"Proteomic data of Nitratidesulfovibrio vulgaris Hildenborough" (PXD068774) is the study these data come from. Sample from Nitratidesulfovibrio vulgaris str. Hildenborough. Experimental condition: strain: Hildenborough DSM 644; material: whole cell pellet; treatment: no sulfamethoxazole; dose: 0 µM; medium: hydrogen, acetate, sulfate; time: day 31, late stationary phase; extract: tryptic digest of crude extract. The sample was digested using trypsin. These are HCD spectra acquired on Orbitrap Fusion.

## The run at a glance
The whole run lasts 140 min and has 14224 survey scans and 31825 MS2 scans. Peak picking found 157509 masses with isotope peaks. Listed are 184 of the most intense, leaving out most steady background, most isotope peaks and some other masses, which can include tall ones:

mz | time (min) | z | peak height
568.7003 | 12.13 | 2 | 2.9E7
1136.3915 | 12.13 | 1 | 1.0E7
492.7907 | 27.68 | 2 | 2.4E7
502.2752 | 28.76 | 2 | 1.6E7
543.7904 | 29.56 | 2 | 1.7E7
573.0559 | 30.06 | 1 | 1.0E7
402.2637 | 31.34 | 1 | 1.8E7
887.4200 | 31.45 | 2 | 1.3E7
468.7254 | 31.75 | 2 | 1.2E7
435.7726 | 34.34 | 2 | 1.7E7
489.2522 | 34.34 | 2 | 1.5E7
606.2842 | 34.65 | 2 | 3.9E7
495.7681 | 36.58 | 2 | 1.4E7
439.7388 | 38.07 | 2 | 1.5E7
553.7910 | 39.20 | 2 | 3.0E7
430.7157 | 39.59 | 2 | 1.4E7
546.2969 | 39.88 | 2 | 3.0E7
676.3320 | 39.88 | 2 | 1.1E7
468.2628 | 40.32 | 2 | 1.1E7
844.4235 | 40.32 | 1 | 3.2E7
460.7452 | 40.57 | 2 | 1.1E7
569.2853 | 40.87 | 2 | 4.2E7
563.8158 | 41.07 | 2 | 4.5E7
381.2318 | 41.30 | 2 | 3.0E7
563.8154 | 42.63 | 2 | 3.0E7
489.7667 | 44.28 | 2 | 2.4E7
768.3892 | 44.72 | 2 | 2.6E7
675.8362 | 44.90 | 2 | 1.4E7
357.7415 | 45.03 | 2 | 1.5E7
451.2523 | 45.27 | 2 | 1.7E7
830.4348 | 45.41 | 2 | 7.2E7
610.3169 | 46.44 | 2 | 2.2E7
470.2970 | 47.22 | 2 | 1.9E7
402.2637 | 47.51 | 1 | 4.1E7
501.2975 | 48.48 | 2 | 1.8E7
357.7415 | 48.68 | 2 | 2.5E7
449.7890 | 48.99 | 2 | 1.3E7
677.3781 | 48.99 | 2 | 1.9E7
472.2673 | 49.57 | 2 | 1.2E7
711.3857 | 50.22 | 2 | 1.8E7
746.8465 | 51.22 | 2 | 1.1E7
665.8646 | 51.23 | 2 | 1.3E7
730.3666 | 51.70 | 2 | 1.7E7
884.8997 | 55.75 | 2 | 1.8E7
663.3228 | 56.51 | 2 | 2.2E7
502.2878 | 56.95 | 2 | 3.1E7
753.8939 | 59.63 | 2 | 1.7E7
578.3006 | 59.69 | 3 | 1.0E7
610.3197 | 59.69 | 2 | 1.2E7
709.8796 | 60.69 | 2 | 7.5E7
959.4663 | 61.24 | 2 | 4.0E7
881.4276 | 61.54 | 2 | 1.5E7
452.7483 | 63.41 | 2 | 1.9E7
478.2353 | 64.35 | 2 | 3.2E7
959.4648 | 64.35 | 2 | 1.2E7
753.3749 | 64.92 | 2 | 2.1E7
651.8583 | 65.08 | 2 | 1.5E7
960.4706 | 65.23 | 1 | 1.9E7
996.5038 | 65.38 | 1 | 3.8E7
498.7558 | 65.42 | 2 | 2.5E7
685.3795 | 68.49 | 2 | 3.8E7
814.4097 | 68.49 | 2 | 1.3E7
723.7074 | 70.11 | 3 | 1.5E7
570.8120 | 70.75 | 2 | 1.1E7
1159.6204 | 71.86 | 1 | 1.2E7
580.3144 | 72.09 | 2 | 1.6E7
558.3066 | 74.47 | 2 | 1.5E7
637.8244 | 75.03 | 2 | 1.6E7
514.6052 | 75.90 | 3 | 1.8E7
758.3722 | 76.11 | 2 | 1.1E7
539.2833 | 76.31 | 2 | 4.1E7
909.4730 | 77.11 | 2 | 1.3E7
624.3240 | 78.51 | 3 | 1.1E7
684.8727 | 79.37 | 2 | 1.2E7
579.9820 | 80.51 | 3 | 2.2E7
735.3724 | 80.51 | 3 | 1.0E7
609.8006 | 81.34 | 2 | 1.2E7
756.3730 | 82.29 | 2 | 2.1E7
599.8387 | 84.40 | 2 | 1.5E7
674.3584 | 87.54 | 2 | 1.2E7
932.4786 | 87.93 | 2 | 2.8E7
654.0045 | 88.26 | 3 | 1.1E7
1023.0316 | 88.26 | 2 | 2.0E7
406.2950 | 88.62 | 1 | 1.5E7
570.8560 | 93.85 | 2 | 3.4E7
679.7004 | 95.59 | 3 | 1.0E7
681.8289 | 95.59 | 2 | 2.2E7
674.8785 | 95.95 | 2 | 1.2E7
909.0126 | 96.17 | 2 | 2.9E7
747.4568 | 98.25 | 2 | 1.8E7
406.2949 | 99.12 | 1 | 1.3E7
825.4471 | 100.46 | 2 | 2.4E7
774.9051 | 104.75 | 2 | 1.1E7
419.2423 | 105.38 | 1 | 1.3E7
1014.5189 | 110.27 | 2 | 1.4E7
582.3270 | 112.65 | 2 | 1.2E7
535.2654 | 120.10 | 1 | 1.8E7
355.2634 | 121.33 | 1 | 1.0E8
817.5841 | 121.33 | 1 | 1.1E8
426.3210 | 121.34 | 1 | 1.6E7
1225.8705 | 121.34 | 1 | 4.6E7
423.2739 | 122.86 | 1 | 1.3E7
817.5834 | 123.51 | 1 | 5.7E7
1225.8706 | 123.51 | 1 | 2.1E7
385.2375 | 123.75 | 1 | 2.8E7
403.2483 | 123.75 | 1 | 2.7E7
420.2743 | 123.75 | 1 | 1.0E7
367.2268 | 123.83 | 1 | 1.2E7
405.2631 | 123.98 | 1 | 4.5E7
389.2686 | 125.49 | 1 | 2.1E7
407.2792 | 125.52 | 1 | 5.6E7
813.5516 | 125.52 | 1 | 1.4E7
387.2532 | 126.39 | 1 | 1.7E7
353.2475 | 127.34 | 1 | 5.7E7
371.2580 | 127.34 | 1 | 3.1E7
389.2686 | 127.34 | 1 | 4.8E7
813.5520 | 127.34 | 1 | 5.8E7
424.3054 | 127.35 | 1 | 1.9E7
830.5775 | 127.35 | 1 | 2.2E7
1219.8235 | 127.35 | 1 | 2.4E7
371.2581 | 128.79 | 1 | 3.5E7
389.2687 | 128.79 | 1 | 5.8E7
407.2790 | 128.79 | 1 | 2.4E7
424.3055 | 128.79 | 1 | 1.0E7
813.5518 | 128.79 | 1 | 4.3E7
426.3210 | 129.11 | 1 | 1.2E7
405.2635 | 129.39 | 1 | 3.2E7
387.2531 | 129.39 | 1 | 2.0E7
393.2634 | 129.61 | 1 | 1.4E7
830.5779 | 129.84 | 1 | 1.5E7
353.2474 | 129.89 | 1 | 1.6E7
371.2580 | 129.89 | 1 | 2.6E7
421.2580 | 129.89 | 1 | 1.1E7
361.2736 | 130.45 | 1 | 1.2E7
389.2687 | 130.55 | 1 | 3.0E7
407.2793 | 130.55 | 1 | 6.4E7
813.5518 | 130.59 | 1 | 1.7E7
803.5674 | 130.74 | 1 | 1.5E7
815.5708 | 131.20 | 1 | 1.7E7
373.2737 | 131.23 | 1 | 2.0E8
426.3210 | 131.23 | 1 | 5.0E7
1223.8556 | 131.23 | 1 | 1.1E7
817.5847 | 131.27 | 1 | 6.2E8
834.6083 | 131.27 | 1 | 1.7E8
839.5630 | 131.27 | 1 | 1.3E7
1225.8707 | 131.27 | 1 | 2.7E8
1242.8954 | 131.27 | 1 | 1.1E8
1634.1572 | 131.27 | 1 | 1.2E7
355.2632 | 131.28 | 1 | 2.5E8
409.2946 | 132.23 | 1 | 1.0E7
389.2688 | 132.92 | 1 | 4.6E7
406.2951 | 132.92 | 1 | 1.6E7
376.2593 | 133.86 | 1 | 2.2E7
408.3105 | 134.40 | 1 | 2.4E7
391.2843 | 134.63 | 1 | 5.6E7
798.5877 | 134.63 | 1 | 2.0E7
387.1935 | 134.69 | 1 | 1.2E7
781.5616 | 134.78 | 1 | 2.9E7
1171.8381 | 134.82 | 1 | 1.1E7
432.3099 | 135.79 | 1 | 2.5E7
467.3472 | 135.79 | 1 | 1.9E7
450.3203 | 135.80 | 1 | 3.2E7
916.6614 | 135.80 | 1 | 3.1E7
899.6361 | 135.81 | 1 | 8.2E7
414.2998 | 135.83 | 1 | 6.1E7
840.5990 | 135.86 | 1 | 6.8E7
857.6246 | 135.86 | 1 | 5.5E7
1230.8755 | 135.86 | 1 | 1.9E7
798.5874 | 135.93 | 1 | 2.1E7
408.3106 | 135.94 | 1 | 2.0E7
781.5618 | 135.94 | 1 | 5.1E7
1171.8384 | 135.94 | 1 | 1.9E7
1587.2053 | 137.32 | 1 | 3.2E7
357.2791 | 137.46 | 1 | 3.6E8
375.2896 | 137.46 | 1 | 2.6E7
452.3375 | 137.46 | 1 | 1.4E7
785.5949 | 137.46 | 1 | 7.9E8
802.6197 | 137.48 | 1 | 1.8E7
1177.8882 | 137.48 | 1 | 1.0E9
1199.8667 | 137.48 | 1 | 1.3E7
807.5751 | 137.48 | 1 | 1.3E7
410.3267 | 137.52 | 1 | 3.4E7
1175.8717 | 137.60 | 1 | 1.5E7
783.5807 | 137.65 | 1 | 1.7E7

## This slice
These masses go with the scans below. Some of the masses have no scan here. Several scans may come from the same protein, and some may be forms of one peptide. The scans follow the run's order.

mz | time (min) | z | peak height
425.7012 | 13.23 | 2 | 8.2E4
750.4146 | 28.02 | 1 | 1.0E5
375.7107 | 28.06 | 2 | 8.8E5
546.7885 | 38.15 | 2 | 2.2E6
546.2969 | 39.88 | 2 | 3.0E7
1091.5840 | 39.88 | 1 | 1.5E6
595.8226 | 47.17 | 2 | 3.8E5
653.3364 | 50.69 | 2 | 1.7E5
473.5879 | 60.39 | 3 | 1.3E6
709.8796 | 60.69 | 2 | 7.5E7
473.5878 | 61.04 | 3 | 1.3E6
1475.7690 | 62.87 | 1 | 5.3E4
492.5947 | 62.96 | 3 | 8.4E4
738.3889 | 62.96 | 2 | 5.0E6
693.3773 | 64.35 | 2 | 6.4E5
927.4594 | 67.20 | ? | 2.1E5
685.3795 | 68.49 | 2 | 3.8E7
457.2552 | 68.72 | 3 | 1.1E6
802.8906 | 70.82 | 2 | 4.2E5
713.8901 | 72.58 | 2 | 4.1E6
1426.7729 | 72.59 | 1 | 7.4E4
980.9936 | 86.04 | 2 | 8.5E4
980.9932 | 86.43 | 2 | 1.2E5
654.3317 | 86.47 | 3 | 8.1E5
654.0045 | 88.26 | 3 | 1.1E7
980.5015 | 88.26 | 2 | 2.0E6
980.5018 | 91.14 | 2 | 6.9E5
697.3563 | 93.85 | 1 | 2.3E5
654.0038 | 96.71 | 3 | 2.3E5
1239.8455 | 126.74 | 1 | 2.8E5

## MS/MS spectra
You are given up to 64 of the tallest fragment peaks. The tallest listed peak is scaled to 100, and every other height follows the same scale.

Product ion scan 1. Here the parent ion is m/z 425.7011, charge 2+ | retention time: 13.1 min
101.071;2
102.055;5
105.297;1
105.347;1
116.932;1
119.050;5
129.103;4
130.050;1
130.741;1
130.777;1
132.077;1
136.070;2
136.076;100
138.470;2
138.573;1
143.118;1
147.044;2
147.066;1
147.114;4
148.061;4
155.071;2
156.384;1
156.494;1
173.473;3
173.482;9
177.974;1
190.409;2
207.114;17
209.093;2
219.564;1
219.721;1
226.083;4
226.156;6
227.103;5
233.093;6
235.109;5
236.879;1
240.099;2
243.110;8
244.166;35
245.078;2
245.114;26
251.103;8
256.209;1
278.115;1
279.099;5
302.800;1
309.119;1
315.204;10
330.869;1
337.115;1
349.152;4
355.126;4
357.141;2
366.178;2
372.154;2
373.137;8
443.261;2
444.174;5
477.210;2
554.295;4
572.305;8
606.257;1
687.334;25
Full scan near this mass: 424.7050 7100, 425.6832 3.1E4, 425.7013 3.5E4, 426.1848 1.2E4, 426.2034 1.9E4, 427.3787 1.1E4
Peak identities:
m/z 147.114: y1
m/z 244.166: y2
m/z 315.204: y3
m/z 443.261: y4
m/z 572.305: y5
m/z 687.334: y6
m/z 279.099: b2
m/z 129.103: y1-H2O
m/z 226.156: y2-H2O
m/z 554.295: y5-H2O
m/z 251.103: a2
m/z 245.078: internal DE
m/z 355.126: internal DEQ-H2O
m/z 373.137: internal DEQ
m/z 444.174: internal DEQA
m/z 101.071: Imm-Q
m/z 102.055: Imm-E
m/z 136.076: Imm-Y
Rank 1: YDEQAPK - 99%

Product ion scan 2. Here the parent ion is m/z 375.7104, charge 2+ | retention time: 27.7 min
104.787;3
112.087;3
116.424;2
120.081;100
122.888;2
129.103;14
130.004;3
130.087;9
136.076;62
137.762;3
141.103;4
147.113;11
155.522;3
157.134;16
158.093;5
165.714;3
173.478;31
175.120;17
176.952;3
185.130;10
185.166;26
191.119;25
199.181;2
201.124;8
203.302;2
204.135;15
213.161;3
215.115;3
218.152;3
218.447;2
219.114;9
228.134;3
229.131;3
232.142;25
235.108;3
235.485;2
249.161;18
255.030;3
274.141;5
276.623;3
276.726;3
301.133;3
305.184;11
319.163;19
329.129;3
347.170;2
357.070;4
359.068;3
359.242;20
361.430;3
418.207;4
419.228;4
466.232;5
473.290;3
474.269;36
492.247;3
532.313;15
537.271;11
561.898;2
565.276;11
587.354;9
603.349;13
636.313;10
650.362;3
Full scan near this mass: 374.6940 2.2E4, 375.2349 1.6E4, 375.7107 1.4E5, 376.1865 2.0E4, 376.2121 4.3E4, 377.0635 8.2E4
Peak identities:
m/z 147.113: y1
m/z 218.152: y2
m/z 305.184: y3
m/z 419.228: y4
m/z 532.313: y5
m/z 603.349: y6
m/z 219.114: b2
m/z 129.103: y1-H2O
m/z 130.087: y1-NH3
m/z 201.124: y2-NH3
m/z 191.119: a2
m/z 120.081: Imm-F
Rank 1: FALNSAK - 99%

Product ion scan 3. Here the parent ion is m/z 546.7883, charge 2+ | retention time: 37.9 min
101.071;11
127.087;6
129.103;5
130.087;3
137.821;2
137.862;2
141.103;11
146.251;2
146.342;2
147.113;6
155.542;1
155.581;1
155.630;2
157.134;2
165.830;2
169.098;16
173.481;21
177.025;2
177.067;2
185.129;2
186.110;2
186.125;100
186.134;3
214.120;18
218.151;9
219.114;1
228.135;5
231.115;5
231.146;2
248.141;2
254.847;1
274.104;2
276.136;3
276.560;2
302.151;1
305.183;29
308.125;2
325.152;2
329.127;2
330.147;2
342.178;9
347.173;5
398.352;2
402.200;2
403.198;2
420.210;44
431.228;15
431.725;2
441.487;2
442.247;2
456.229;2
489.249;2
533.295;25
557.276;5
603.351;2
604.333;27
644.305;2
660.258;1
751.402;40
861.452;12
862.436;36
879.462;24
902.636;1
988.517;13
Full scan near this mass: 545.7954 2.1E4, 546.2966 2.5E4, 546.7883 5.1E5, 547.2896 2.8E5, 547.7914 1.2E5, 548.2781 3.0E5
Compared with scan 2, this peptide measures about 342.16 Da heavier. The peaks in common include scan 2's y1, y2 and y3.
Peak identities:
m/z 147.113: y1
m/z 218.151: y2
m/z 305.183: y3
m/z 420.210: y4
m/z 533.295: y5
m/z 604.333: y6
m/z 751.402: y7
m/z 879.462: y8
m/z 214.120: b2
m/z 342.178: b3
m/z 489.249: b4
m/z 129.103: y1-H2O
m/z 130.087: y1-NH3
m/z 402.200: y4-H2O
m/z 861.452: y8-H2O
m/z 862.436: y8-NH3
m/z 431.228: y8-H2O 2+
m/z 431.725: y8-NH3 2+
m/z 325.152: b3-NH3
m/z 186.125: a2
m/z 157.134: internal AL-CO
m/z 185.129: internal AL
m/z 219.114: internal FA
m/z 228.135: internal VQ
m/z 248.141: internal QF-CO
m/z 274.104: internal N[Deamidated]SA
m/z 276.136: internal QF
m/z 347.173: internal QFA
m/z 101.071: Imm-Q
Rank 1: NVQFALN[Deamidated]SAK - 99%

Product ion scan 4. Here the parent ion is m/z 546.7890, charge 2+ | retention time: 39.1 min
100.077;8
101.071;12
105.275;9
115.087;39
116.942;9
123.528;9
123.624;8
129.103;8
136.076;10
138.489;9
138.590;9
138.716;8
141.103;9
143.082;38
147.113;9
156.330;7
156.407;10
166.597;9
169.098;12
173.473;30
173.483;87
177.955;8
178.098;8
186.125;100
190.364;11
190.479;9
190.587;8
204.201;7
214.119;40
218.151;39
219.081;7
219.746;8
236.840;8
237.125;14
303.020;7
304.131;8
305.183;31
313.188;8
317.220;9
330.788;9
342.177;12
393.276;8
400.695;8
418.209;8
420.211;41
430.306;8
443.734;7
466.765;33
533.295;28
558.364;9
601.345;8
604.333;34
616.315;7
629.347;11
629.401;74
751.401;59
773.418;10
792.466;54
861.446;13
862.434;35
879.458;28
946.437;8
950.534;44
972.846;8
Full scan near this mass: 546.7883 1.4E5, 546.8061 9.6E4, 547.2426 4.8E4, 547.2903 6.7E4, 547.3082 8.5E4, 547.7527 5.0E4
The same precursor as scan 3. Recurring here: scan 3's y1, y2, y3, y4, y5, y6, y7 and y8.
Peak identities:
m/z 147.113: y1
m/z 218.151: y2
m/z 305.183: y3
m/z 420.211: y4
m/z 533.295: y5
m/z 604.333: y6
m/z 751.401: y7
m/z 879.458: y8
m/z 214.119: b2
m/z 342.177: b3
m/z 129.103: y1-H2O
m/z 861.446: y8-H2O
m/z 862.434: y8-NH3
m/z 186.125: a2
m/z 101.071: Imm-Q
Rank 1: NVQFALN[Deamidated]SAK - 99%

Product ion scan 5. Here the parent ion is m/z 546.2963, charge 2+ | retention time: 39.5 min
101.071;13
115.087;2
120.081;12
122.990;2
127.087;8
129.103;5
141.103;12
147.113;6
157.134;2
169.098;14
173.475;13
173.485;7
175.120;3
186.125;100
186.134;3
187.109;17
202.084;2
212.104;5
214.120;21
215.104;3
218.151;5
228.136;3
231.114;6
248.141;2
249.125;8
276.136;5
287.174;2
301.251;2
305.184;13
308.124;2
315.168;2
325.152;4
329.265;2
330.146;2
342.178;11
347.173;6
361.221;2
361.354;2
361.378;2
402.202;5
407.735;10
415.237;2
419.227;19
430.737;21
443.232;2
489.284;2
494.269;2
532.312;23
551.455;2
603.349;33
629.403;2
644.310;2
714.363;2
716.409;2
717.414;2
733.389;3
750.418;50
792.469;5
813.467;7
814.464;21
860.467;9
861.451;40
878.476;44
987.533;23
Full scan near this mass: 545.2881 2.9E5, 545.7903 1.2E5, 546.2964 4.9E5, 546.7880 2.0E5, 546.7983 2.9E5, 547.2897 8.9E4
Compared with scan 3, this peptide measures about 0.98 Da lighter. The peaks in common include that scan's b2, b3, y1, y2 and y3. Moved by the same mass: that scan's y4 to 419.227, y5 to 532.312, y6 to 603.349, y7 to 750.418, y8 to 878.476.
Peak identities:
m/z 147.113: y1
m/z 218.151: y2
m/z 305.184: y3
m/z 419.227: y4
m/z 532.312: y5
m/z 603.349: y6
m/z 750.418: y7
m/z 878.476: y8
m/z 214.120: b2
m/z 342.178: b3
m/z 129.103: y1-H2O
m/z 287.174: y3-H2O
m/z 402.202: y4-NH3
m/z 733.389: y7-NH3
m/z 860.467: y8-H2O
m/z 861.451: y8-NH3
m/z 430.737: y8-H2O 2+
m/z 325.152: b3-NH3
m/z 186.125: a2
m/z 202.084: internal NS
m/z 228.136: internal VQ
m/z 248.141: internal QF-CO
m/z 276.136: internal QF
m/z 315.168: internal LNS
m/z 347.173: internal QFA
m/z 101.071: Imm-Q
m/z 120.081: Imm-F
Rank 1: NVQFALNSAK - 99%

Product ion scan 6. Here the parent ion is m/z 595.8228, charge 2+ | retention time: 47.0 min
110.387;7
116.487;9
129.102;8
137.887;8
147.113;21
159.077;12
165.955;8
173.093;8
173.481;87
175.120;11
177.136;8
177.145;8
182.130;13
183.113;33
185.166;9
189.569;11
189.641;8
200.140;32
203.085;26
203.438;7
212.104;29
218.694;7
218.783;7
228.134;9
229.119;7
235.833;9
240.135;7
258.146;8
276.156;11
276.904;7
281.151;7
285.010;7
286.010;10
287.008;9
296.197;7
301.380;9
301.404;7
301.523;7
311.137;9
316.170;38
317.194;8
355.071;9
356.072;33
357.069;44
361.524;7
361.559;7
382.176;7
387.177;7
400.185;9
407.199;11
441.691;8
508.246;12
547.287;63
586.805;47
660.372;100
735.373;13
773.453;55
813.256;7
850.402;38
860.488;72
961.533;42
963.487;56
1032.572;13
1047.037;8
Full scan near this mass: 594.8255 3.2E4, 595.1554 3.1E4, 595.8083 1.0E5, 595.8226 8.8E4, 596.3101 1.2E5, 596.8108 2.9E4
Peak identities:
m/z 175.120: y1
m/z 317.194: y3
m/z 547.287: y5
m/z 660.372: y6
m/z 773.453: y7
m/z 860.488: y8
m/z 961.533: y9
m/z 1032.572: y10
m/z 159.077: b2
m/z 212.104: b3-H2O
m/z 400.185: b5-H2O
Rank 1: ASATSILTEAAR - 99%

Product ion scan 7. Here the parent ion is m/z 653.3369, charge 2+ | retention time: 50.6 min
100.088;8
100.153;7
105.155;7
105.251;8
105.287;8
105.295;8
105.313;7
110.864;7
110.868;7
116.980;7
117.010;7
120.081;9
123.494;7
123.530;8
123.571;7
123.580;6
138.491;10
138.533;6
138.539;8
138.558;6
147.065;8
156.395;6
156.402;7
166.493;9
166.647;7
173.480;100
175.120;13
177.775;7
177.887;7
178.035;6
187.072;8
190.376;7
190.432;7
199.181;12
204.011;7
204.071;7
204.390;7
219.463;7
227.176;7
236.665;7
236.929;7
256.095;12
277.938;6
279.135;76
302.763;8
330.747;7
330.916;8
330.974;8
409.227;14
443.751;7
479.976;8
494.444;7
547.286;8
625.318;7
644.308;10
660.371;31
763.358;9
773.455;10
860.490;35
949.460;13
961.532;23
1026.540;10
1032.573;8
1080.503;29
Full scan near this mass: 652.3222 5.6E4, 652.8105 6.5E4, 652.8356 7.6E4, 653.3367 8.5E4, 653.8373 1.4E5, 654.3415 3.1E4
Relative to scan 6, this peptide measures about 115.03 Da heavier. Recurring here: scan 6's y1, y5, y6, y7, y8, y9 and y10.
Peak identities:
m/z 175.120: y1
m/z 547.286: y5
m/z 660.371: y6
m/z 773.455: y7
m/z 860.490: y8
m/z 961.532: y9
m/z 1032.573: y10
m/z 187.072: b2
m/z 256.095: b3-H2O
Rank 1: DASATSILTEAAR - 99%

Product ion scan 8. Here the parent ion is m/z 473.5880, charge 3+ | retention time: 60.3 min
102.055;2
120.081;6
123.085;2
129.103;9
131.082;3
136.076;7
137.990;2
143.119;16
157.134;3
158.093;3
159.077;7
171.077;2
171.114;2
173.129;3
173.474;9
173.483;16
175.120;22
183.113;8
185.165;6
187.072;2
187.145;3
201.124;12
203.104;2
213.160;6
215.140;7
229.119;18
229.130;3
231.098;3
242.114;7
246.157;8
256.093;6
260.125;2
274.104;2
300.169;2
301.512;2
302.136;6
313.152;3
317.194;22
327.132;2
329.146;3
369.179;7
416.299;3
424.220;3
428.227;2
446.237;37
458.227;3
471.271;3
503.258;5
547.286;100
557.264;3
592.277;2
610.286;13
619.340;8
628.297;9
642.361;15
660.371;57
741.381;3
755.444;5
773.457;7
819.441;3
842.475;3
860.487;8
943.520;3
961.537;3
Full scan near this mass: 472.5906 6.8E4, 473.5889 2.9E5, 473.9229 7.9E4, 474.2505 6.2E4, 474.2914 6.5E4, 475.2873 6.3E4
Relative to scan 7, the neutral mass is about 113.08 Da heavier. The peaks in common include that scan's y1, y5, y6, y7, y8 and y9.
Peak identities:
m/z 175.120: y1
m/z 246.157: y2
m/z 317.194: y3
m/z 446.237: y4
m/z 547.286: y5
m/z 660.371: y6
m/z 773.457: y7
m/z 860.487: y8
m/z 961.537: y9
m/z 229.119: b2
m/z 458.227: b5
m/z 158.093: y1-NH3
m/z 229.130: y2-NH3
m/z 300.169: y3-NH3
m/z 428.227: y4-H2O
m/z 642.361: y6-H2O
m/z 755.444: y7-H2O
m/z 842.475: y8-H2O
m/z 943.520: y9-H2O
m/z 369.179: b4-H2O
m/z 628.297: b7-H2O
m/z 741.381: b8-H2O
m/z 201.124: a2
m/z 131.082: internal AS-CO
m/z 159.077: internal AS
m/z 187.072: internal DA
m/z 187.145: internal LT-CO
m/z 203.104: internal TE-CO
m/z 215.140: internal LT
m/z 231.098: internal TE
m/z 242.114: internal SAT-H2O
m/z 256.093: internal DAS-H2O
m/z 260.125: internal SAT
m/z 274.104: internal DAS
m/z 302.136: internal TEA
m/z 102.055: Imm-E
Rank 1: LDASATSILTEAAR - 99%

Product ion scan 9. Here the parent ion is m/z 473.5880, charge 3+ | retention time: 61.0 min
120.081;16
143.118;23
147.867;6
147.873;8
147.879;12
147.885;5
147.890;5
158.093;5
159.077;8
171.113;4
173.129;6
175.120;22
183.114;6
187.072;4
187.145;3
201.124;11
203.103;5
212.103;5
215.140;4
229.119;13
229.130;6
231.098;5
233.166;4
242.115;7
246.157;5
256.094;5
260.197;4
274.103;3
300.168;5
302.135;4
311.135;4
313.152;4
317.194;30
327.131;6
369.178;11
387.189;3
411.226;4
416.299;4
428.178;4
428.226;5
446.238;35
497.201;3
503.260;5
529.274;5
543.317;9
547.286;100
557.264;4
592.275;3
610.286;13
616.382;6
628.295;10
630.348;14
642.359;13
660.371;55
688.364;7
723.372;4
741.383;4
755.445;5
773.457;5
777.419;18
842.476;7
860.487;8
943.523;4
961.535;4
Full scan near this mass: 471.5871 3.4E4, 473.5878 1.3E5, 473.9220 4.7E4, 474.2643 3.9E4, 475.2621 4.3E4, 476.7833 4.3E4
Same precursor as scan 8. The peaks in common include scan 8's y2, y3, y4, y5, y6, y7, y8 and y9.
Peak identities:
m/z 175.120: y1
m/z 246.157: y2
m/z 317.194: y3
m/z 446.238: y4
m/z 547.286: y5
m/z 660.371: y6
m/z 773.457: y7
m/z 860.487: y8
m/z 961.535: y9
m/z 229.119: b2
m/z 387.189: b4
m/z 158.093: y1-NH3
m/z 229.130: y2-NH3
m/z 300.168: y3-NH3
m/z 428.226: y4-H2O
m/z 529.274: y5-H2O
m/z 642.359: y6-H2O
m/z 755.445: y7-H2O
m/z 842.476: y8-H2O
m/z 943.523: y9-H2O
m/z 369.178: b4-H2O
m/z 628.295: b7-H2O
m/z 741.383: b8-H2O
m/z 201.124: a2
m/z 159.077: internal AS
m/z 187.072: internal DA
m/z 187.145: internal LT-CO
m/z 203.103: internal TE-CO
m/z 215.140: internal LT
m/z 231.098: internal TE
m/z 256.094: internal DAS-H2O
m/z 274.103: internal DAS
m/z 302.135: internal TEA
Rank 1: LDASATSILTEAAR - 99%

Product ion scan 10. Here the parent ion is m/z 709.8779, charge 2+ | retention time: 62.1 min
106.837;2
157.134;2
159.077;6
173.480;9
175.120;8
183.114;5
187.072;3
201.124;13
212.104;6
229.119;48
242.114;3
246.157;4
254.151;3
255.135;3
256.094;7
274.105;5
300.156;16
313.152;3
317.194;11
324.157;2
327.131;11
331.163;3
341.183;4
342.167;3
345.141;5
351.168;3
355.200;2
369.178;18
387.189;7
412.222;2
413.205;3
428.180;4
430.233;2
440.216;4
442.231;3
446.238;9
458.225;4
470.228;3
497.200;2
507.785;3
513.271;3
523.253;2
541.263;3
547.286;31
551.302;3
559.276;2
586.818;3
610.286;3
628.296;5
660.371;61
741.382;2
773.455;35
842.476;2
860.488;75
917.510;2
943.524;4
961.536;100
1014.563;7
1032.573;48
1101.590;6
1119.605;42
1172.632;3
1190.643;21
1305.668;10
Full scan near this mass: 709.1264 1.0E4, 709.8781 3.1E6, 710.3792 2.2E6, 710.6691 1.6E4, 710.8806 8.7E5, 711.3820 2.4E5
Same neutral mass as scan 8, in a different charge state, but 2 min later. The peaks in common include that scan's y2, y3, y4, y5, y6, y7, y8 and y9.
Peak identities:
m/z 175.120: y1
m/z 246.157: y2
m/z 317.194: y3
m/z 446.238: y4
m/z 547.286: y5
m/z 660.371: y6
m/z 773.455: y7
m/z 860.488: y8
m/z 961.536: y9
m/z 1032.573: y10
m/z 1119.605: y11
m/z 1190.643: y12
m/z 1305.668: y13
m/z 229.119: b2
m/z 300.156: b3
m/z 387.189: b4
m/z 458.225: b5
m/z 559.276: b6
m/z 842.476: y8-H2O
m/z 943.524: y9-H2O
m/z 1014.563: y10-H2O
m/z 507.785: y10-H2O 2+
m/z 1101.590: y11-H2O
m/z 551.302: y11-H2O 2+
m/z 1172.632: y12-H2O
m/z 586.818: y12-H2O 2+
m/z 369.178: b4-H2O
m/z 440.216: b5-H2O
m/z 541.263: b6-H2O
m/z 628.296: b7-H2O
m/z 741.382: b8-H2O
m/z 201.124: a2
m/z 430.233: a5
m/z 159.077: internal AS
m/z 187.072: internal DA
m/z 256.094: internal DAS-H2O
m/z 274.105: internal DAS
m/z 331.163: internal ASAT
m/z 345.141: internal DASA
Rank 1: LDASATSILTEAAR - 99%

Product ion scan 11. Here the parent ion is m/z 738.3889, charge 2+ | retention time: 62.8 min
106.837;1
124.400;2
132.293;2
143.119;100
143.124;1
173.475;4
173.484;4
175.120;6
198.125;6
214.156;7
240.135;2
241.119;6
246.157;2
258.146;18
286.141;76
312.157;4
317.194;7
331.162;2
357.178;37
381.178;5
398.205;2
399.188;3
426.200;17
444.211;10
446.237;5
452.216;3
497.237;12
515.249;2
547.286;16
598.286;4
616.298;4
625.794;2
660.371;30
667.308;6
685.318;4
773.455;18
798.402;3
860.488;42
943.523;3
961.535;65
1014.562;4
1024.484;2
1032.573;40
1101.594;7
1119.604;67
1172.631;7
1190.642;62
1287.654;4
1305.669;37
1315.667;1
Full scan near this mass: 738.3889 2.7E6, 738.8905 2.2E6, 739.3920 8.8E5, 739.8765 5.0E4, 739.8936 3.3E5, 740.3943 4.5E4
Relative to scan 8, this peptide measures about 57.02 Da heavier. Recurring here: scan 8's y2, y3, y4, y5, y6, y7, y8 and y9. Shifted by that mass: that scan's b2 to 286.141, b5 to 515.249.
Peak identities:
m/z 175.120: y1
m/z 246.157: y2
m/z 317.194: y3
m/z 446.237: y4
m/z 547.286: y5
m/z 660.371: y6
m/z 773.455: y7
m/z 860.488: y8
m/z 961.535: y9
m/z 1032.573: y10
m/z 1119.604: y11
m/z 1190.642: y12
m/z 1305.669: y13
m/z 286.141: b2
m/z 357.178: b3
m/z 444.211: b4
m/z 515.249: b5
m/z 616.298: b6
m/z 943.523: y9-H2O
m/z 1014.562: y10-H2O
m/z 1101.594: y11-H2O
m/z 1172.631: y12-H2O
m/z 1287.654: y13-H2O
m/z 426.200: b4-H2O
m/z 497.237: b5-H2O
m/z 598.286: b6-H2O
m/z 685.318: b7-H2O
m/z 798.402: b8-H2O
m/z 143.119: a1
m/z 258.146: a2
m/z 331.162: internal ASAT
Rank 1: [Carbamidomethyl]-LDASATSILTEAAR - 85%; else other - 15%

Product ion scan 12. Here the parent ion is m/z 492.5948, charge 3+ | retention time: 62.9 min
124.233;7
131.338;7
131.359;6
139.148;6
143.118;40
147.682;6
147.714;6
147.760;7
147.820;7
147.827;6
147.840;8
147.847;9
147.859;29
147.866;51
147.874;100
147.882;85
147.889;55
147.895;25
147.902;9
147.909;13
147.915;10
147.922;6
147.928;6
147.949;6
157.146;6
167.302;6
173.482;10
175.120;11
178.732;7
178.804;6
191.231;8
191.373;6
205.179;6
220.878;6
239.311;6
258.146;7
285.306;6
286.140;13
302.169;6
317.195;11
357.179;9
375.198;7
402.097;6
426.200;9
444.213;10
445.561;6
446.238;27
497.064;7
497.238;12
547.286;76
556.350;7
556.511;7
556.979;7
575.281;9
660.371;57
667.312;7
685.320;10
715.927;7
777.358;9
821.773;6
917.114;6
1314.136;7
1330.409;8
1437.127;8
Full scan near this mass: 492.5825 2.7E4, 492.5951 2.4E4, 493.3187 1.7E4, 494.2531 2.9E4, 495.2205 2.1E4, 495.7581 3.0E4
Same neutral mass as scan 11, at another charge and at about the same time. Recurring here: scan 11's b2, b3, b4, y1, y3, y4, y5 and y6.
Peak identities:
m/z 175.120: y1
m/z 317.195: y3
m/z 446.238: y4
m/z 547.286: y5
m/z 660.371: y6
m/z 286.140: b2
m/z 357.179: b3
m/z 444.213: b4
m/z 426.200: b4-H2O
m/z 497.238: b5-H2O
m/z 685.320: b7-H2O
m/z 143.118: a1
m/z 258.146: a2
Rank 1: [Carbamidomethyl]-LDASATSILTEAAR - 70%; else other - 30%

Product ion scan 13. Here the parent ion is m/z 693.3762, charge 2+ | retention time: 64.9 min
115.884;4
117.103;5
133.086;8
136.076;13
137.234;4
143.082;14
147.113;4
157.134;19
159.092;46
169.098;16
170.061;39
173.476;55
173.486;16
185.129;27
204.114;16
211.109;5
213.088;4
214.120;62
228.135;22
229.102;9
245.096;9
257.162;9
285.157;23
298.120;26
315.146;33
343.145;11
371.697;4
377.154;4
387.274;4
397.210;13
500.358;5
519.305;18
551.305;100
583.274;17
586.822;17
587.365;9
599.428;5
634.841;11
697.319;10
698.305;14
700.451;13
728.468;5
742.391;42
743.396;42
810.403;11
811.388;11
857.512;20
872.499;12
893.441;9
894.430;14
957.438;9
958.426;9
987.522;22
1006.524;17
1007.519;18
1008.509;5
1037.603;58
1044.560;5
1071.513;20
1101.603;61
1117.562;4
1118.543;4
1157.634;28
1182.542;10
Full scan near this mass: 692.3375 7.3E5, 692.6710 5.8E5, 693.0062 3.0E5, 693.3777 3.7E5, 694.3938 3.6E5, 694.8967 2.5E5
Peak identities:
m/z 387.274: y3
m/z 500.358: y4
m/z 599.428: y5
m/z 728.468: y6
m/z 857.512: y7
m/z 1101.603: y9
m/z 551.305: y9 2+
m/z 586.822: y10 2+
m/z 143.082: b2
m/z 214.120: b3
m/z 285.157: b4
m/z 987.522: y8-NH3
m/z 1037.603: y9-CH4SO
m/z 519.305: y9-CH4SO 2+
m/z 257.162: a4
Rank 1: AAAAPM[Oxidation]EEVIVLR - 99%

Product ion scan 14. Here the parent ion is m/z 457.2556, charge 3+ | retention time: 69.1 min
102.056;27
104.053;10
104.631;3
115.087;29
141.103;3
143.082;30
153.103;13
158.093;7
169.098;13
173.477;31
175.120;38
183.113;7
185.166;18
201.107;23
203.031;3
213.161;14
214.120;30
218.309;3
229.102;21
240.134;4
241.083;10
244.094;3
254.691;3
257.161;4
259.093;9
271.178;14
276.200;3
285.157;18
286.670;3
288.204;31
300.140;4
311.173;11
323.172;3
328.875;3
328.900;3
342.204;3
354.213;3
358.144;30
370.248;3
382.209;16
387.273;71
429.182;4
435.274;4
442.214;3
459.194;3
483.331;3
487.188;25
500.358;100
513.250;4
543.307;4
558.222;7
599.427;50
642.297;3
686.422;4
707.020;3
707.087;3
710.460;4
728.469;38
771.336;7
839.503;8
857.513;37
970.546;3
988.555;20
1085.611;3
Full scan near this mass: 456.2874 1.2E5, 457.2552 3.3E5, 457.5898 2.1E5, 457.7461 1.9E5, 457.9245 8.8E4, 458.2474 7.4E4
Against scan 13, the neutral mass is about 15.99 Da lighter. Recurring here: that scan's b2, b3, b4, y3, y4, y5, y6 and y7. Moved by the same mass, divided by the ion's charge: that scan's y9 to 1085.611, y9 2+ to 543.307.
Peak identities:
m/z 175.120: y1
m/z 288.204: y2
m/z 387.273: y3
m/z 500.358: y4
m/z 599.427: y5
m/z 728.469: y6
m/z 857.513: y7
m/z 988.555: y8
m/z 1085.611: y9
m/z 543.307: y9 2+
m/z 143.082: b2
m/z 214.120: b3
m/z 285.157: b4
m/z 382.209: b5
m/z 513.250: b6
m/z 642.297: b7
m/z 771.336: b8
m/z 158.093: y1-NH3
m/z 271.178: y2-NH3
m/z 370.248: y3-NH3
m/z 483.331: y4-NH3
m/z 710.460: y6-H2O
m/z 839.503: y7-H2O
m/z 970.546: y8-H2O
m/z 115.087: a2
m/z 257.161: a4
m/z 354.213: a5
m/z 141.103: internal AP-CO
m/z 169.098: internal AP
m/z 185.166: internal VI-CO
m/z 201.107: internal PM-CO
m/z 213.161: internal VI
m/z 229.102: internal PM
m/z 240.134: internal AAP
m/z 241.083: internal EE-H2O
m/z 259.093: internal EE
m/z 300.140: internal APM
m/z 311.173: internal AAAP
m/z 342.204: internal EVI
m/z 358.144: internal PME
m/z 429.182: internal APME
m/z 487.188: internal PMEE
m/z 102.056: Imm-E
m/z 104.053: Imm-M
Rank 1: AAAAPMEEVIVLR - 99%

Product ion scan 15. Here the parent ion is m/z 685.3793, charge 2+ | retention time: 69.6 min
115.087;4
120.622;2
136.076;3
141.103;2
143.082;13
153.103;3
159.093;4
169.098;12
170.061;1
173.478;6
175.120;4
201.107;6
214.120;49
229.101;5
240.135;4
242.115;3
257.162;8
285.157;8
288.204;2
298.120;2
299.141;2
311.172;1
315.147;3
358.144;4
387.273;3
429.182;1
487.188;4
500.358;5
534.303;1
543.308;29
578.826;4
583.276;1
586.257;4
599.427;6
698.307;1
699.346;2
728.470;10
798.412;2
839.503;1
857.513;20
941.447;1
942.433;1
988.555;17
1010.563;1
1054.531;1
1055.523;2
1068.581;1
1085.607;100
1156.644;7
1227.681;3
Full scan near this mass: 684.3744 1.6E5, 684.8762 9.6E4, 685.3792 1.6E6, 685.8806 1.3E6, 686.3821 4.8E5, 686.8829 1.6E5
Same neutral mass as scan 14, in a different charge state. Shared peaks include scan 14's y3, y4, y5, y6, y7, y8, y9 and y9 2+.
Peak identities:
m/z 175.120: y1
m/z 288.204: y2
m/z 387.273: y3
m/z 500.358: y4
m/z 599.427: y5
m/z 728.470: y6
m/z 857.513: y7
m/z 988.555: y8
m/z 1085.607: y9
m/z 543.308: y9 2+
m/z 1156.644: y10
m/z 578.826: y10 2+
m/z 1227.681: y11
m/z 143.082: b2
m/z 214.120: b3
m/z 285.157: b4
m/z 839.503: y7-H2O
m/z 1068.581: y9-NH3
m/z 534.303: y9-H2O 2+
m/z 115.087: a2
m/z 257.162: a4
m/z 141.103: internal AP-CO
m/z 169.098: internal AP
m/z 201.107: internal PM-CO
m/z 229.101: internal PM
m/z 240.135: internal AAP
m/z 311.172: internal AAAP
m/z 358.144: internal PME
m/z 429.182: internal APME
m/z 487.188: internal PMEE
m/z 586.257: internal PMEEV
m/z 699.346: internal PMEEVI
Rank 1: AAAAPMEEVIVLR - 99%

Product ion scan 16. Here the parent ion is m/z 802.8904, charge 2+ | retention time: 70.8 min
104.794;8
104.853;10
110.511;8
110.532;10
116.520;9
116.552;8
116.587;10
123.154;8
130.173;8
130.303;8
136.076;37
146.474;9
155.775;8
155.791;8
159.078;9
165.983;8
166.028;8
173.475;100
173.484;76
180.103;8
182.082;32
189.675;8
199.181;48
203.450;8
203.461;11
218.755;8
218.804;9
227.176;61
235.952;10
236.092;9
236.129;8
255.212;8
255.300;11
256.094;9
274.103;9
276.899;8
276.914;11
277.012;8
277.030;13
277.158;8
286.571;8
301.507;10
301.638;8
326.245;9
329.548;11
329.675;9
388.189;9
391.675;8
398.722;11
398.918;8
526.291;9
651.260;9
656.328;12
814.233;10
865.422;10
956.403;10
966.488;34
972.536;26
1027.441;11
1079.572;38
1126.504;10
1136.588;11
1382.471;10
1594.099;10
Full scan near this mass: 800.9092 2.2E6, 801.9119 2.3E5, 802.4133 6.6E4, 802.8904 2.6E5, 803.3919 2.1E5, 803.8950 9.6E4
Peak identities:
m/z 182.082: y1
m/z 227.176: b2
m/z 326.245: b3
m/z 966.488: b9
m/z 1079.572: b10
m/z 1136.588: b11
m/z 199.181: a2
m/z 256.094: internal GTD-H2O
m/z 274.103: internal GTD
m/z 136.076: Imm-Y
Rank 1: LLVAGHTC[Carbamidomethyl]NLGTDAY - 85%; else other - 15%

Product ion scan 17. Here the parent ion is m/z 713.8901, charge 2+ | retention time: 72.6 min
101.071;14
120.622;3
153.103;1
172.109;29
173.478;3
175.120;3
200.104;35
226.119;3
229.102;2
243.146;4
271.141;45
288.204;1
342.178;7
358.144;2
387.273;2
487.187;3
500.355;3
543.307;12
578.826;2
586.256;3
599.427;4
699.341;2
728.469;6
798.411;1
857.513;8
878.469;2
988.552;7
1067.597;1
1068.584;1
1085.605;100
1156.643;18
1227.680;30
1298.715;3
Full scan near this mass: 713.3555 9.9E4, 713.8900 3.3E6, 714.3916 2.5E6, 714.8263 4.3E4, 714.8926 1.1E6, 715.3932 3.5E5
Compared with scan 14, the neutral mass is about 57.02 Da heavier. Shared peaks include that scan's y3, y4, y5, y6, y7, y8, y9 and y9 2+. Shifted by that mass: that scan's b2 to 200.104, b3 to 271.141, b4 to 342.178.
Peak identities:
m/z 175.120: y1
m/z 288.204: y2
m/z 387.273: y3
m/z 500.355: y4
m/z 599.427: y5
m/z 728.469: y6
m/z 857.513: y7
m/z 988.552: y8
m/z 1085.605: y9
m/z 543.307: y9 2+
m/z 1156.643: y10
m/z 578.826: y10 2+
m/z 1227.680: y11
m/z 1298.715: y12
m/z 200.104: b2
m/z 271.141: b3
m/z 342.178: b4
m/z 1067.597: y9-H2O
m/z 1068.584: y9-NH3
m/z 101.071: a1
m/z 172.109: a2
m/z 243.146: a3
m/z 229.102: internal PM
m/z 358.144: internal PME
m/z 487.187: internal PMEE
m/z 586.256: internal PMEEV
m/z 699.341: internal PMEEVI
Rank 1: [Carbamidomethyl]-AAAAPMEEVIVLR - 85%; else other - 15%

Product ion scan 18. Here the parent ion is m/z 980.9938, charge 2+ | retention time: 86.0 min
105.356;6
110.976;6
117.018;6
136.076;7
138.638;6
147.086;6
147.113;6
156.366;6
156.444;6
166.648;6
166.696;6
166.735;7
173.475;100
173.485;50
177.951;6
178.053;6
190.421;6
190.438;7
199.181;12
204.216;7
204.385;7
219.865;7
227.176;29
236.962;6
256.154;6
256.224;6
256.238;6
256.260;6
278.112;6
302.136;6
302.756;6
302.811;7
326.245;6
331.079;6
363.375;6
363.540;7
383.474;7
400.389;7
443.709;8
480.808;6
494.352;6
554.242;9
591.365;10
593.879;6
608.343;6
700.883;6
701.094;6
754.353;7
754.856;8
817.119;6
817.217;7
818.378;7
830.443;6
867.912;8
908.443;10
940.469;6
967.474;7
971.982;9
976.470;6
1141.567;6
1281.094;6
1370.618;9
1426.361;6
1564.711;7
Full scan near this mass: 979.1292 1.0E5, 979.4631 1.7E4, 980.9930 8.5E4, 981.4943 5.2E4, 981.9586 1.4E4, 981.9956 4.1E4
Peak identities:
m/z 147.113: y1
m/z 608.343: y5
m/z 754.353: y13 2+
m/z 1564.711: y14
m/z 818.378: y15 2+
m/z 867.912: y16 2+
m/z 227.176: b2
m/z 326.245: b3
m/z 591.365: b6
m/z 967.474: b9
m/z 199.181: a2
m/z 136.076: Imm-Y
m/z 754.856: y13 2+ 13C
Rank 1: LLVAGHTC[Carbamidomethyl]N[Deamidated]LGTDAYNLK - 85%; else other - 15%

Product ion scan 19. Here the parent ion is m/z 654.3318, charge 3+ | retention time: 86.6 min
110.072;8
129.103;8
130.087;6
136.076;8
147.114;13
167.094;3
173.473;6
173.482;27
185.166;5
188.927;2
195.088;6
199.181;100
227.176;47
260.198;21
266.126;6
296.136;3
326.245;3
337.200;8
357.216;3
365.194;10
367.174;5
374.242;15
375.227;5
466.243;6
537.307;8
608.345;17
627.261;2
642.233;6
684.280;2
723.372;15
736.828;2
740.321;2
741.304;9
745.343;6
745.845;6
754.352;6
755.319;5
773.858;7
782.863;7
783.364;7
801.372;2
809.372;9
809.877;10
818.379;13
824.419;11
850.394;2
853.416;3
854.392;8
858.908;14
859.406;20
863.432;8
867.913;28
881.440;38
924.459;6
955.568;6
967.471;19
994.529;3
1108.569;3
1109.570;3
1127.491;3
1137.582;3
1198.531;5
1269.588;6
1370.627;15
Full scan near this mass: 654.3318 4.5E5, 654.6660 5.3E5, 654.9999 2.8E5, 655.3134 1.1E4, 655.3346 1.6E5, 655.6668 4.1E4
Same neutral mass as scan 18, in a different charge state. The peaks in common include that scan's b2, b3, b9, y1, y5, y13 2+, y15 2+ and y16 2+.
Peak identities:
m/z 147.114: y1
m/z 260.198: y2
m/z 374.242: y3
m/z 537.307: y4
m/z 608.345: y5
m/z 723.372: y6
m/z 824.419: y7
m/z 881.440: y8
m/z 994.529: y9
m/z 1269.588: y11
m/z 1370.627: y12
m/z 754.352: y13 2+
m/z 782.863: y14 2+
m/z 818.379: y15 2+
m/z 867.913: y16 2+
m/z 924.459: y17 2+
m/z 227.176: b2
m/z 326.245: b3
m/z 967.471: b9
m/z 1137.582: b11
m/z 129.103: y1-H2O
m/z 130.087: y1-NH3
m/z 357.216: y3-NH3
m/z 863.432: y8-H2O
m/z 745.343: y13-H2O 2+
m/z 773.858: y14-H2O 2+
m/z 809.372: y15-H2O 2+
m/z 858.908: y16-H2O 2+
m/z 859.406: y16-NH3 2+
m/z 199.181: a2
m/z 167.094: internal GH-CO
m/z 195.088: internal GH
m/z 266.126: internal AGH
m/z 296.136: internal GHT
m/z 365.194: internal VAGH
m/z 367.174: internal AGHT
m/z 110.072: Imm-H
m/z 136.076: Imm-Y
m/z 745.845: y13-H2O 2+ 13C
m/z 783.364: y14 2+ 13C
m/z 809.877: y15-H2O 2+ 13C
Rank 1: LLVAGHTC[Carbamidomethyl]N[Deamidated]LGTDAYNLK - 95%

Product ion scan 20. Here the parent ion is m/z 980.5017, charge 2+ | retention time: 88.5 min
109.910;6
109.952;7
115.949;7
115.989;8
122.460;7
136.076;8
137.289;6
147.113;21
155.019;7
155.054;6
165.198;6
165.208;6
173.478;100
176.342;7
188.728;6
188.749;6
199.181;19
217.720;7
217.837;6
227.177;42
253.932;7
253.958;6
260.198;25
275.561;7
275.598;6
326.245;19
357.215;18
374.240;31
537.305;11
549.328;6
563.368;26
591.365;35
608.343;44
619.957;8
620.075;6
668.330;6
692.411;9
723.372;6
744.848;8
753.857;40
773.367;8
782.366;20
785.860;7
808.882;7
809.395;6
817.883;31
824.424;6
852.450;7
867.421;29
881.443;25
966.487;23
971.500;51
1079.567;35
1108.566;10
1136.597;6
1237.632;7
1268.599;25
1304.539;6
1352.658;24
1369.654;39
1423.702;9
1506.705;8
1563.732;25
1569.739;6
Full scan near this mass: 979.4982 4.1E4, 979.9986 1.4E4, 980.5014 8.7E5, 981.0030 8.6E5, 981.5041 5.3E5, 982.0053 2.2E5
Relative to scan 18, the neutral mass is about 0.98 Da lighter. The peaks in common include that scan's b2, b3, b6, y1 and y5. Shifted by that mass, divided by the ion's charge: that scan's b9 to 966.487, y13 2+ to 753.857, y14 to 1563.732, y15 2+ to 817.883, y16 2+ to 867.421.
Peak identities:
m/z 147.113: y1
m/z 260.198: y2
m/z 374.240: y3
m/z 537.305: y4
m/z 608.343: y5
m/z 723.372: y6
m/z 824.424: y7
m/z 881.443: y8
m/z 1108.566: y10
m/z 1268.599: y11
m/z 1369.654: y12
m/z 1506.705: y13
m/z 753.857: y13 2+
m/z 1563.732: y14
m/z 782.366: y14 2+
m/z 817.883: y15 2+
m/z 867.421: y16 2+
m/z 227.177: b2
m/z 326.245: b3
m/z 591.365: b6
m/z 692.411: b7
m/z 852.450: b8
m/z 966.487: b9
m/z 1079.567: b10
m/z 1136.597: b11
m/z 1237.632: b12
m/z 1352.658: b13
m/z 1423.702: b14
m/z 357.215: y3-NH3
m/z 744.848: y13-H2O 2+
m/z 773.367: y14-H2O 2+
m/z 808.882: y15-H2O 2+
m/z 668.330: b13-NH3 2+
m/z 1569.739: b15-NH3
m/z 199.181: a2
m/z 563.368: a6
m/z 971.500: p-H2O 2+
m/z 136.076: Imm-Y
Rank 1: LLVAGHTC[Carbamidomethyl]NLGTDAYNLK - 99%

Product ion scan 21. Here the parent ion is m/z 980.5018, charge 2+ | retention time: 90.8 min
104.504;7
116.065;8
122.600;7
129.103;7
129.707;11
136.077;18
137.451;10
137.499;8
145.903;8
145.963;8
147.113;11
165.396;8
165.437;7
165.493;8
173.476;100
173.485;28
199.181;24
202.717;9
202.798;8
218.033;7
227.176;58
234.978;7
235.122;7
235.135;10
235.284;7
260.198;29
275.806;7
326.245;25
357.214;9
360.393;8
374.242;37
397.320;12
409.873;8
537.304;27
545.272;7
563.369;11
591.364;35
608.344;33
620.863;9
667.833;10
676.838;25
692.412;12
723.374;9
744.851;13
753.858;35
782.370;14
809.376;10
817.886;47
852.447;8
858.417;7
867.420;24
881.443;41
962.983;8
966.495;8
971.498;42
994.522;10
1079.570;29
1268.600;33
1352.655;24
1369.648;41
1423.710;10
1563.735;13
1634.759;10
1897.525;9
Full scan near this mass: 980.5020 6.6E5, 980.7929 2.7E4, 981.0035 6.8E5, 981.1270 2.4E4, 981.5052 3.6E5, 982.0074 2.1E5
Same precursor as scan 20, but 2 min later. Recurring here: scan 20's y8, y11, y12, y13 2+, y14, y14 2+, y15 2+ and y16 2+.
Peak identities:
m/z 147.113: y1
m/z 260.198: y2
m/z 374.242: y3
m/z 537.304: y4
m/z 608.344: y5
m/z 723.374: y6
m/z 881.443: y8
m/z 994.522: y9
m/z 1268.600: y11
m/z 1369.648: y12
m/z 753.858: y13 2+
m/z 1563.735: y14
m/z 782.370: y14 2+
m/z 1634.759: y15
m/z 817.886: y15 2+
m/z 867.420: y16 2+
m/z 227.176: b2
m/z 326.245: b3
m/z 591.364: b6
m/z 692.412: b7
m/z 852.447: b8
m/z 966.495: b9
m/z 1079.570: b10
m/z 1352.655: b13
m/z 676.838: b13 2+
m/z 1423.710: b14
m/z 129.103: y1-H2O
m/z 357.214: y3-NH3
m/z 744.851: y13-H2O 2+
m/z 809.376: y15-NH3 2+
m/z 858.417: y16-H2O 2+
m/z 667.833: b13-H2O 2+
m/z 199.181: a2
m/z 563.369: a6
m/z 971.498: p-H2O 2+
m/z 136.077: Imm-Y
Rank 1: LLVAGHTC[Carbamidomethyl]NLGTDAYNLK - 99%

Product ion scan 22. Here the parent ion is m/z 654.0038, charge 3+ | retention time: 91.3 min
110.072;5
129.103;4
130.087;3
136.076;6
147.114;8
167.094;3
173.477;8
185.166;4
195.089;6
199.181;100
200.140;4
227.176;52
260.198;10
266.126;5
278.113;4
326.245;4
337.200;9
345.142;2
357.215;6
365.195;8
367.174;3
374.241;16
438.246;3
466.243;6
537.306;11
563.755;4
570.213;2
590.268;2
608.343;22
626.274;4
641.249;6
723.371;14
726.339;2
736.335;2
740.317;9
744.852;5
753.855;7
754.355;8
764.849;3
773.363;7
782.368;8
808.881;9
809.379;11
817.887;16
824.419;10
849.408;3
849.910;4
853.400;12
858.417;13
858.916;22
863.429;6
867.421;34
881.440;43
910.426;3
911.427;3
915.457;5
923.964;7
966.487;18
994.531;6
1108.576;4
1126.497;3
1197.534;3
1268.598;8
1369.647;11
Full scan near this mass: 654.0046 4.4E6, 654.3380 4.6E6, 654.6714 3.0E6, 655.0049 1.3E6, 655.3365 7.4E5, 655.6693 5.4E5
Same neutral mass as scan 21, in a different charge state. Shared peaks include scan 21's y8, y9, y11, y12, y13 2+, y14 2+, y15 2+ and y16 2+.
Peak identities:
m/z 147.114: y1
m/z 260.198: y2
m/z 374.241: y3
m/z 537.306: y4
m/z 608.343: y5
m/z 723.371: y6
m/z 824.419: y7
m/z 881.440: y8
m/z 994.531: y9
m/z 1108.576: y10
m/z 1268.598: y11
m/z 1369.647: y12
m/z 753.855: y13 2+
m/z 782.368: y14 2+
m/z 817.887: y15 2+
m/z 867.421: y16 2+
m/z 923.964: y17 2+
m/z 227.176: b2
m/z 326.245: b3
m/z 966.487: b9
m/z 129.103: y1-H2O
m/z 130.087: y1-NH3
m/z 357.215: y3-NH3
m/z 863.429: y8-H2O
m/z 744.852: y13-H2O 2+
m/z 773.363: y14-H2O 2+
m/z 808.881: y15-H2O 2+
m/z 809.379: y15-NH3 2+
m/z 858.417: y16-H2O 2+
m/z 858.916: y16-NH3 2+
m/z 915.457: y17-NH3 2+
m/z 199.181: a2
m/z 167.094: internal GH-CO
m/z 195.089: internal GH
m/z 266.126: internal AGH
m/z 278.113: internal YN
m/z 345.142: internal GTDA
m/z 365.195: internal VAGH
m/z 367.174: internal AGHT
m/z 110.072: Imm-H
m/z 136.076: Imm-Y
m/z 754.355: y13 2+ 13C
Rank 1: LLVAGHTC[Carbamidomethyl]NLGTDAYNLK - 99%

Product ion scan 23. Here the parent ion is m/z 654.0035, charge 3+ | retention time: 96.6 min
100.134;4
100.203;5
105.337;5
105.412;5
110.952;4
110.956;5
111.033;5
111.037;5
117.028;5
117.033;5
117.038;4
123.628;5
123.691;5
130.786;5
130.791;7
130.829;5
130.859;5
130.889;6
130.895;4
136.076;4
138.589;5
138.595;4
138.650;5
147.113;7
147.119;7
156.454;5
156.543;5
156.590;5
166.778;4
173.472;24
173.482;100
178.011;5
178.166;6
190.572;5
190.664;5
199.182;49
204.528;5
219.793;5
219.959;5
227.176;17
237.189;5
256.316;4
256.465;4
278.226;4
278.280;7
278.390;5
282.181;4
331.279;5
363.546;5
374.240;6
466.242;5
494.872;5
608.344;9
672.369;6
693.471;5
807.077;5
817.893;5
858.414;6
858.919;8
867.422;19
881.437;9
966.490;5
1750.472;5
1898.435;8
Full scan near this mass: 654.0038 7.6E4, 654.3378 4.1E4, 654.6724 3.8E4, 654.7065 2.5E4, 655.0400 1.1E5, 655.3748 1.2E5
The same neutral mass as scan 20, in a different charge state, but 8 min later. Recurring here: scan 20's b2, b9, y1, y3, y5, y8, y15 2+ and y16 2+.
Peak identities:
m/z 147.113: y1
m/z 374.240: y3
m/z 608.344: y5
m/z 881.437: y8
m/z 817.893: y15 2+
m/z 867.422: y16 2+
m/z 227.176: b2
m/z 966.490: b9
m/z 858.414: y16-H2O 2+
m/z 858.919: y16-NH3 2+
m/z 199.182: a2
m/z 136.076: Imm-Y
Rank 1: LLVAGHTC[Carbamidomethyl]NLGTDAYNLK - 90%

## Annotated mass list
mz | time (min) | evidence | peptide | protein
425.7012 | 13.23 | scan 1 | YDEQAPK | OmpA family protein (Q72C62)
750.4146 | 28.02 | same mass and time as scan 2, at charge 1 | FALNSAK | OmpA family protein (Q72C62)
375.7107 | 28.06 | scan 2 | FALNSAK | OmpA family protein (Q72C62)
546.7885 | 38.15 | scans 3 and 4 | NVQFALN[Deamidated]SAK | OmpA family protein (Q72C62)
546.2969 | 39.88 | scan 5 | NVQFALNSAK | OmpA family protein (Q72C62)
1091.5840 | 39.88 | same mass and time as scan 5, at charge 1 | NVQFALNSAK | OmpA family protein (Q72C62)
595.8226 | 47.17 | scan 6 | ASATSILTEAAR | OmpA family protein (Q72C62)
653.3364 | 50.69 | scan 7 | DASATSILTEAAR | OmpA family protein (Q72C62)
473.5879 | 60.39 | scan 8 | LDASATSILTEAAR | OmpA family protein (Q72C62)
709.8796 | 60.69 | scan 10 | LDASATSILTEAAR | OmpA family protein (Q72C62)
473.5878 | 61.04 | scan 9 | LDASATSILTEAAR | OmpA family protein (Q72C62)
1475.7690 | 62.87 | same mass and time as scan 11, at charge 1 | [Carbamidomethyl]-LDASATSILTEAAR | OmpA family protein (Q72C62)
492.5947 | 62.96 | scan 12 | [Carbamidomethyl]-LDASATSILTEAAR (uncertain) | OmpA family protein (Q72C62), if the peptide is right
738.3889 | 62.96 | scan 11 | [Carbamidomethyl]-LDASATSILTEAAR | OmpA family protein (Q72C62)
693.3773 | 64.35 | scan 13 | AAAAPM[Oxidation]EEVIVLR | OmpA family protein (Q72C62)
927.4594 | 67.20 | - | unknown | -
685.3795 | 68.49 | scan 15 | AAAAPMEEVIVLR | OmpA family protein (Q72C62)
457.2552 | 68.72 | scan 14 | AAAAPMEEVIVLR | OmpA family protein (Q72C62)
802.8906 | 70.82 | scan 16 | LLVAGHTC[Carbamidomethyl]NLGTDAY | OmpA family protein (Q72C62)
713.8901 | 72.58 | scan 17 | [Carbamidomethyl]-AAAAPMEEVIVLR | OmpA family protein (Q72C62)
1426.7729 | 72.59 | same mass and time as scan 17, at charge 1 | [Carbamidomethyl]-AAAAPMEEVIVLR | OmpA family protein (Q72C62)
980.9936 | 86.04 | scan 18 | LLVAGHTC[Carbamidomethyl]N[Deamidated]LGTDAYNLK | OmpA family protein (Q72C62)
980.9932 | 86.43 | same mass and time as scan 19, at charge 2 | LLVAGHTC[Carbamidomethyl]N[Deamidated]LGTDAYNLK | OmpA family protein (Q72C62)
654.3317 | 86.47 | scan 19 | LLVAGHTC[Carbamidomethyl]N[Deamidated]LGTDAYNLK | OmpA family protein (Q72C62)
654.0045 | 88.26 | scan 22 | LLVAGHTC[Carbamidomethyl]NLGTDAYNLK | OmpA family protein (Q72C62)
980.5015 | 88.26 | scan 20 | LLVAGHTC[Carbamidomethyl]NLGTDAYNLK | OmpA family protein (Q72C62)
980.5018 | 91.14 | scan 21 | LLVAGHTC[Carbamidomethyl]NLGTDAYNLK | OmpA family protein (Q72C62)
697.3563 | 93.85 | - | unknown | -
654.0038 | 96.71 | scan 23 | LLVAGHTC[Carbamidomethyl]NLGTDAYNLK | OmpA family protein (Q72C62)
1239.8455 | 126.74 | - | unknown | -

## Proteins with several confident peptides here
- Scans 1, 2, 3, 4, 5, 6, 7, 8, 9, 10, 11, 13, 14, 15, 16, 17, 18, 19, 20, 21, 22 and 23: 9 peptides of OmpA family protein (DVU_1422, Q72C62). These scans cover residues 233-276 and 286-303 of its 357 residues. Scan 12 may belong here too.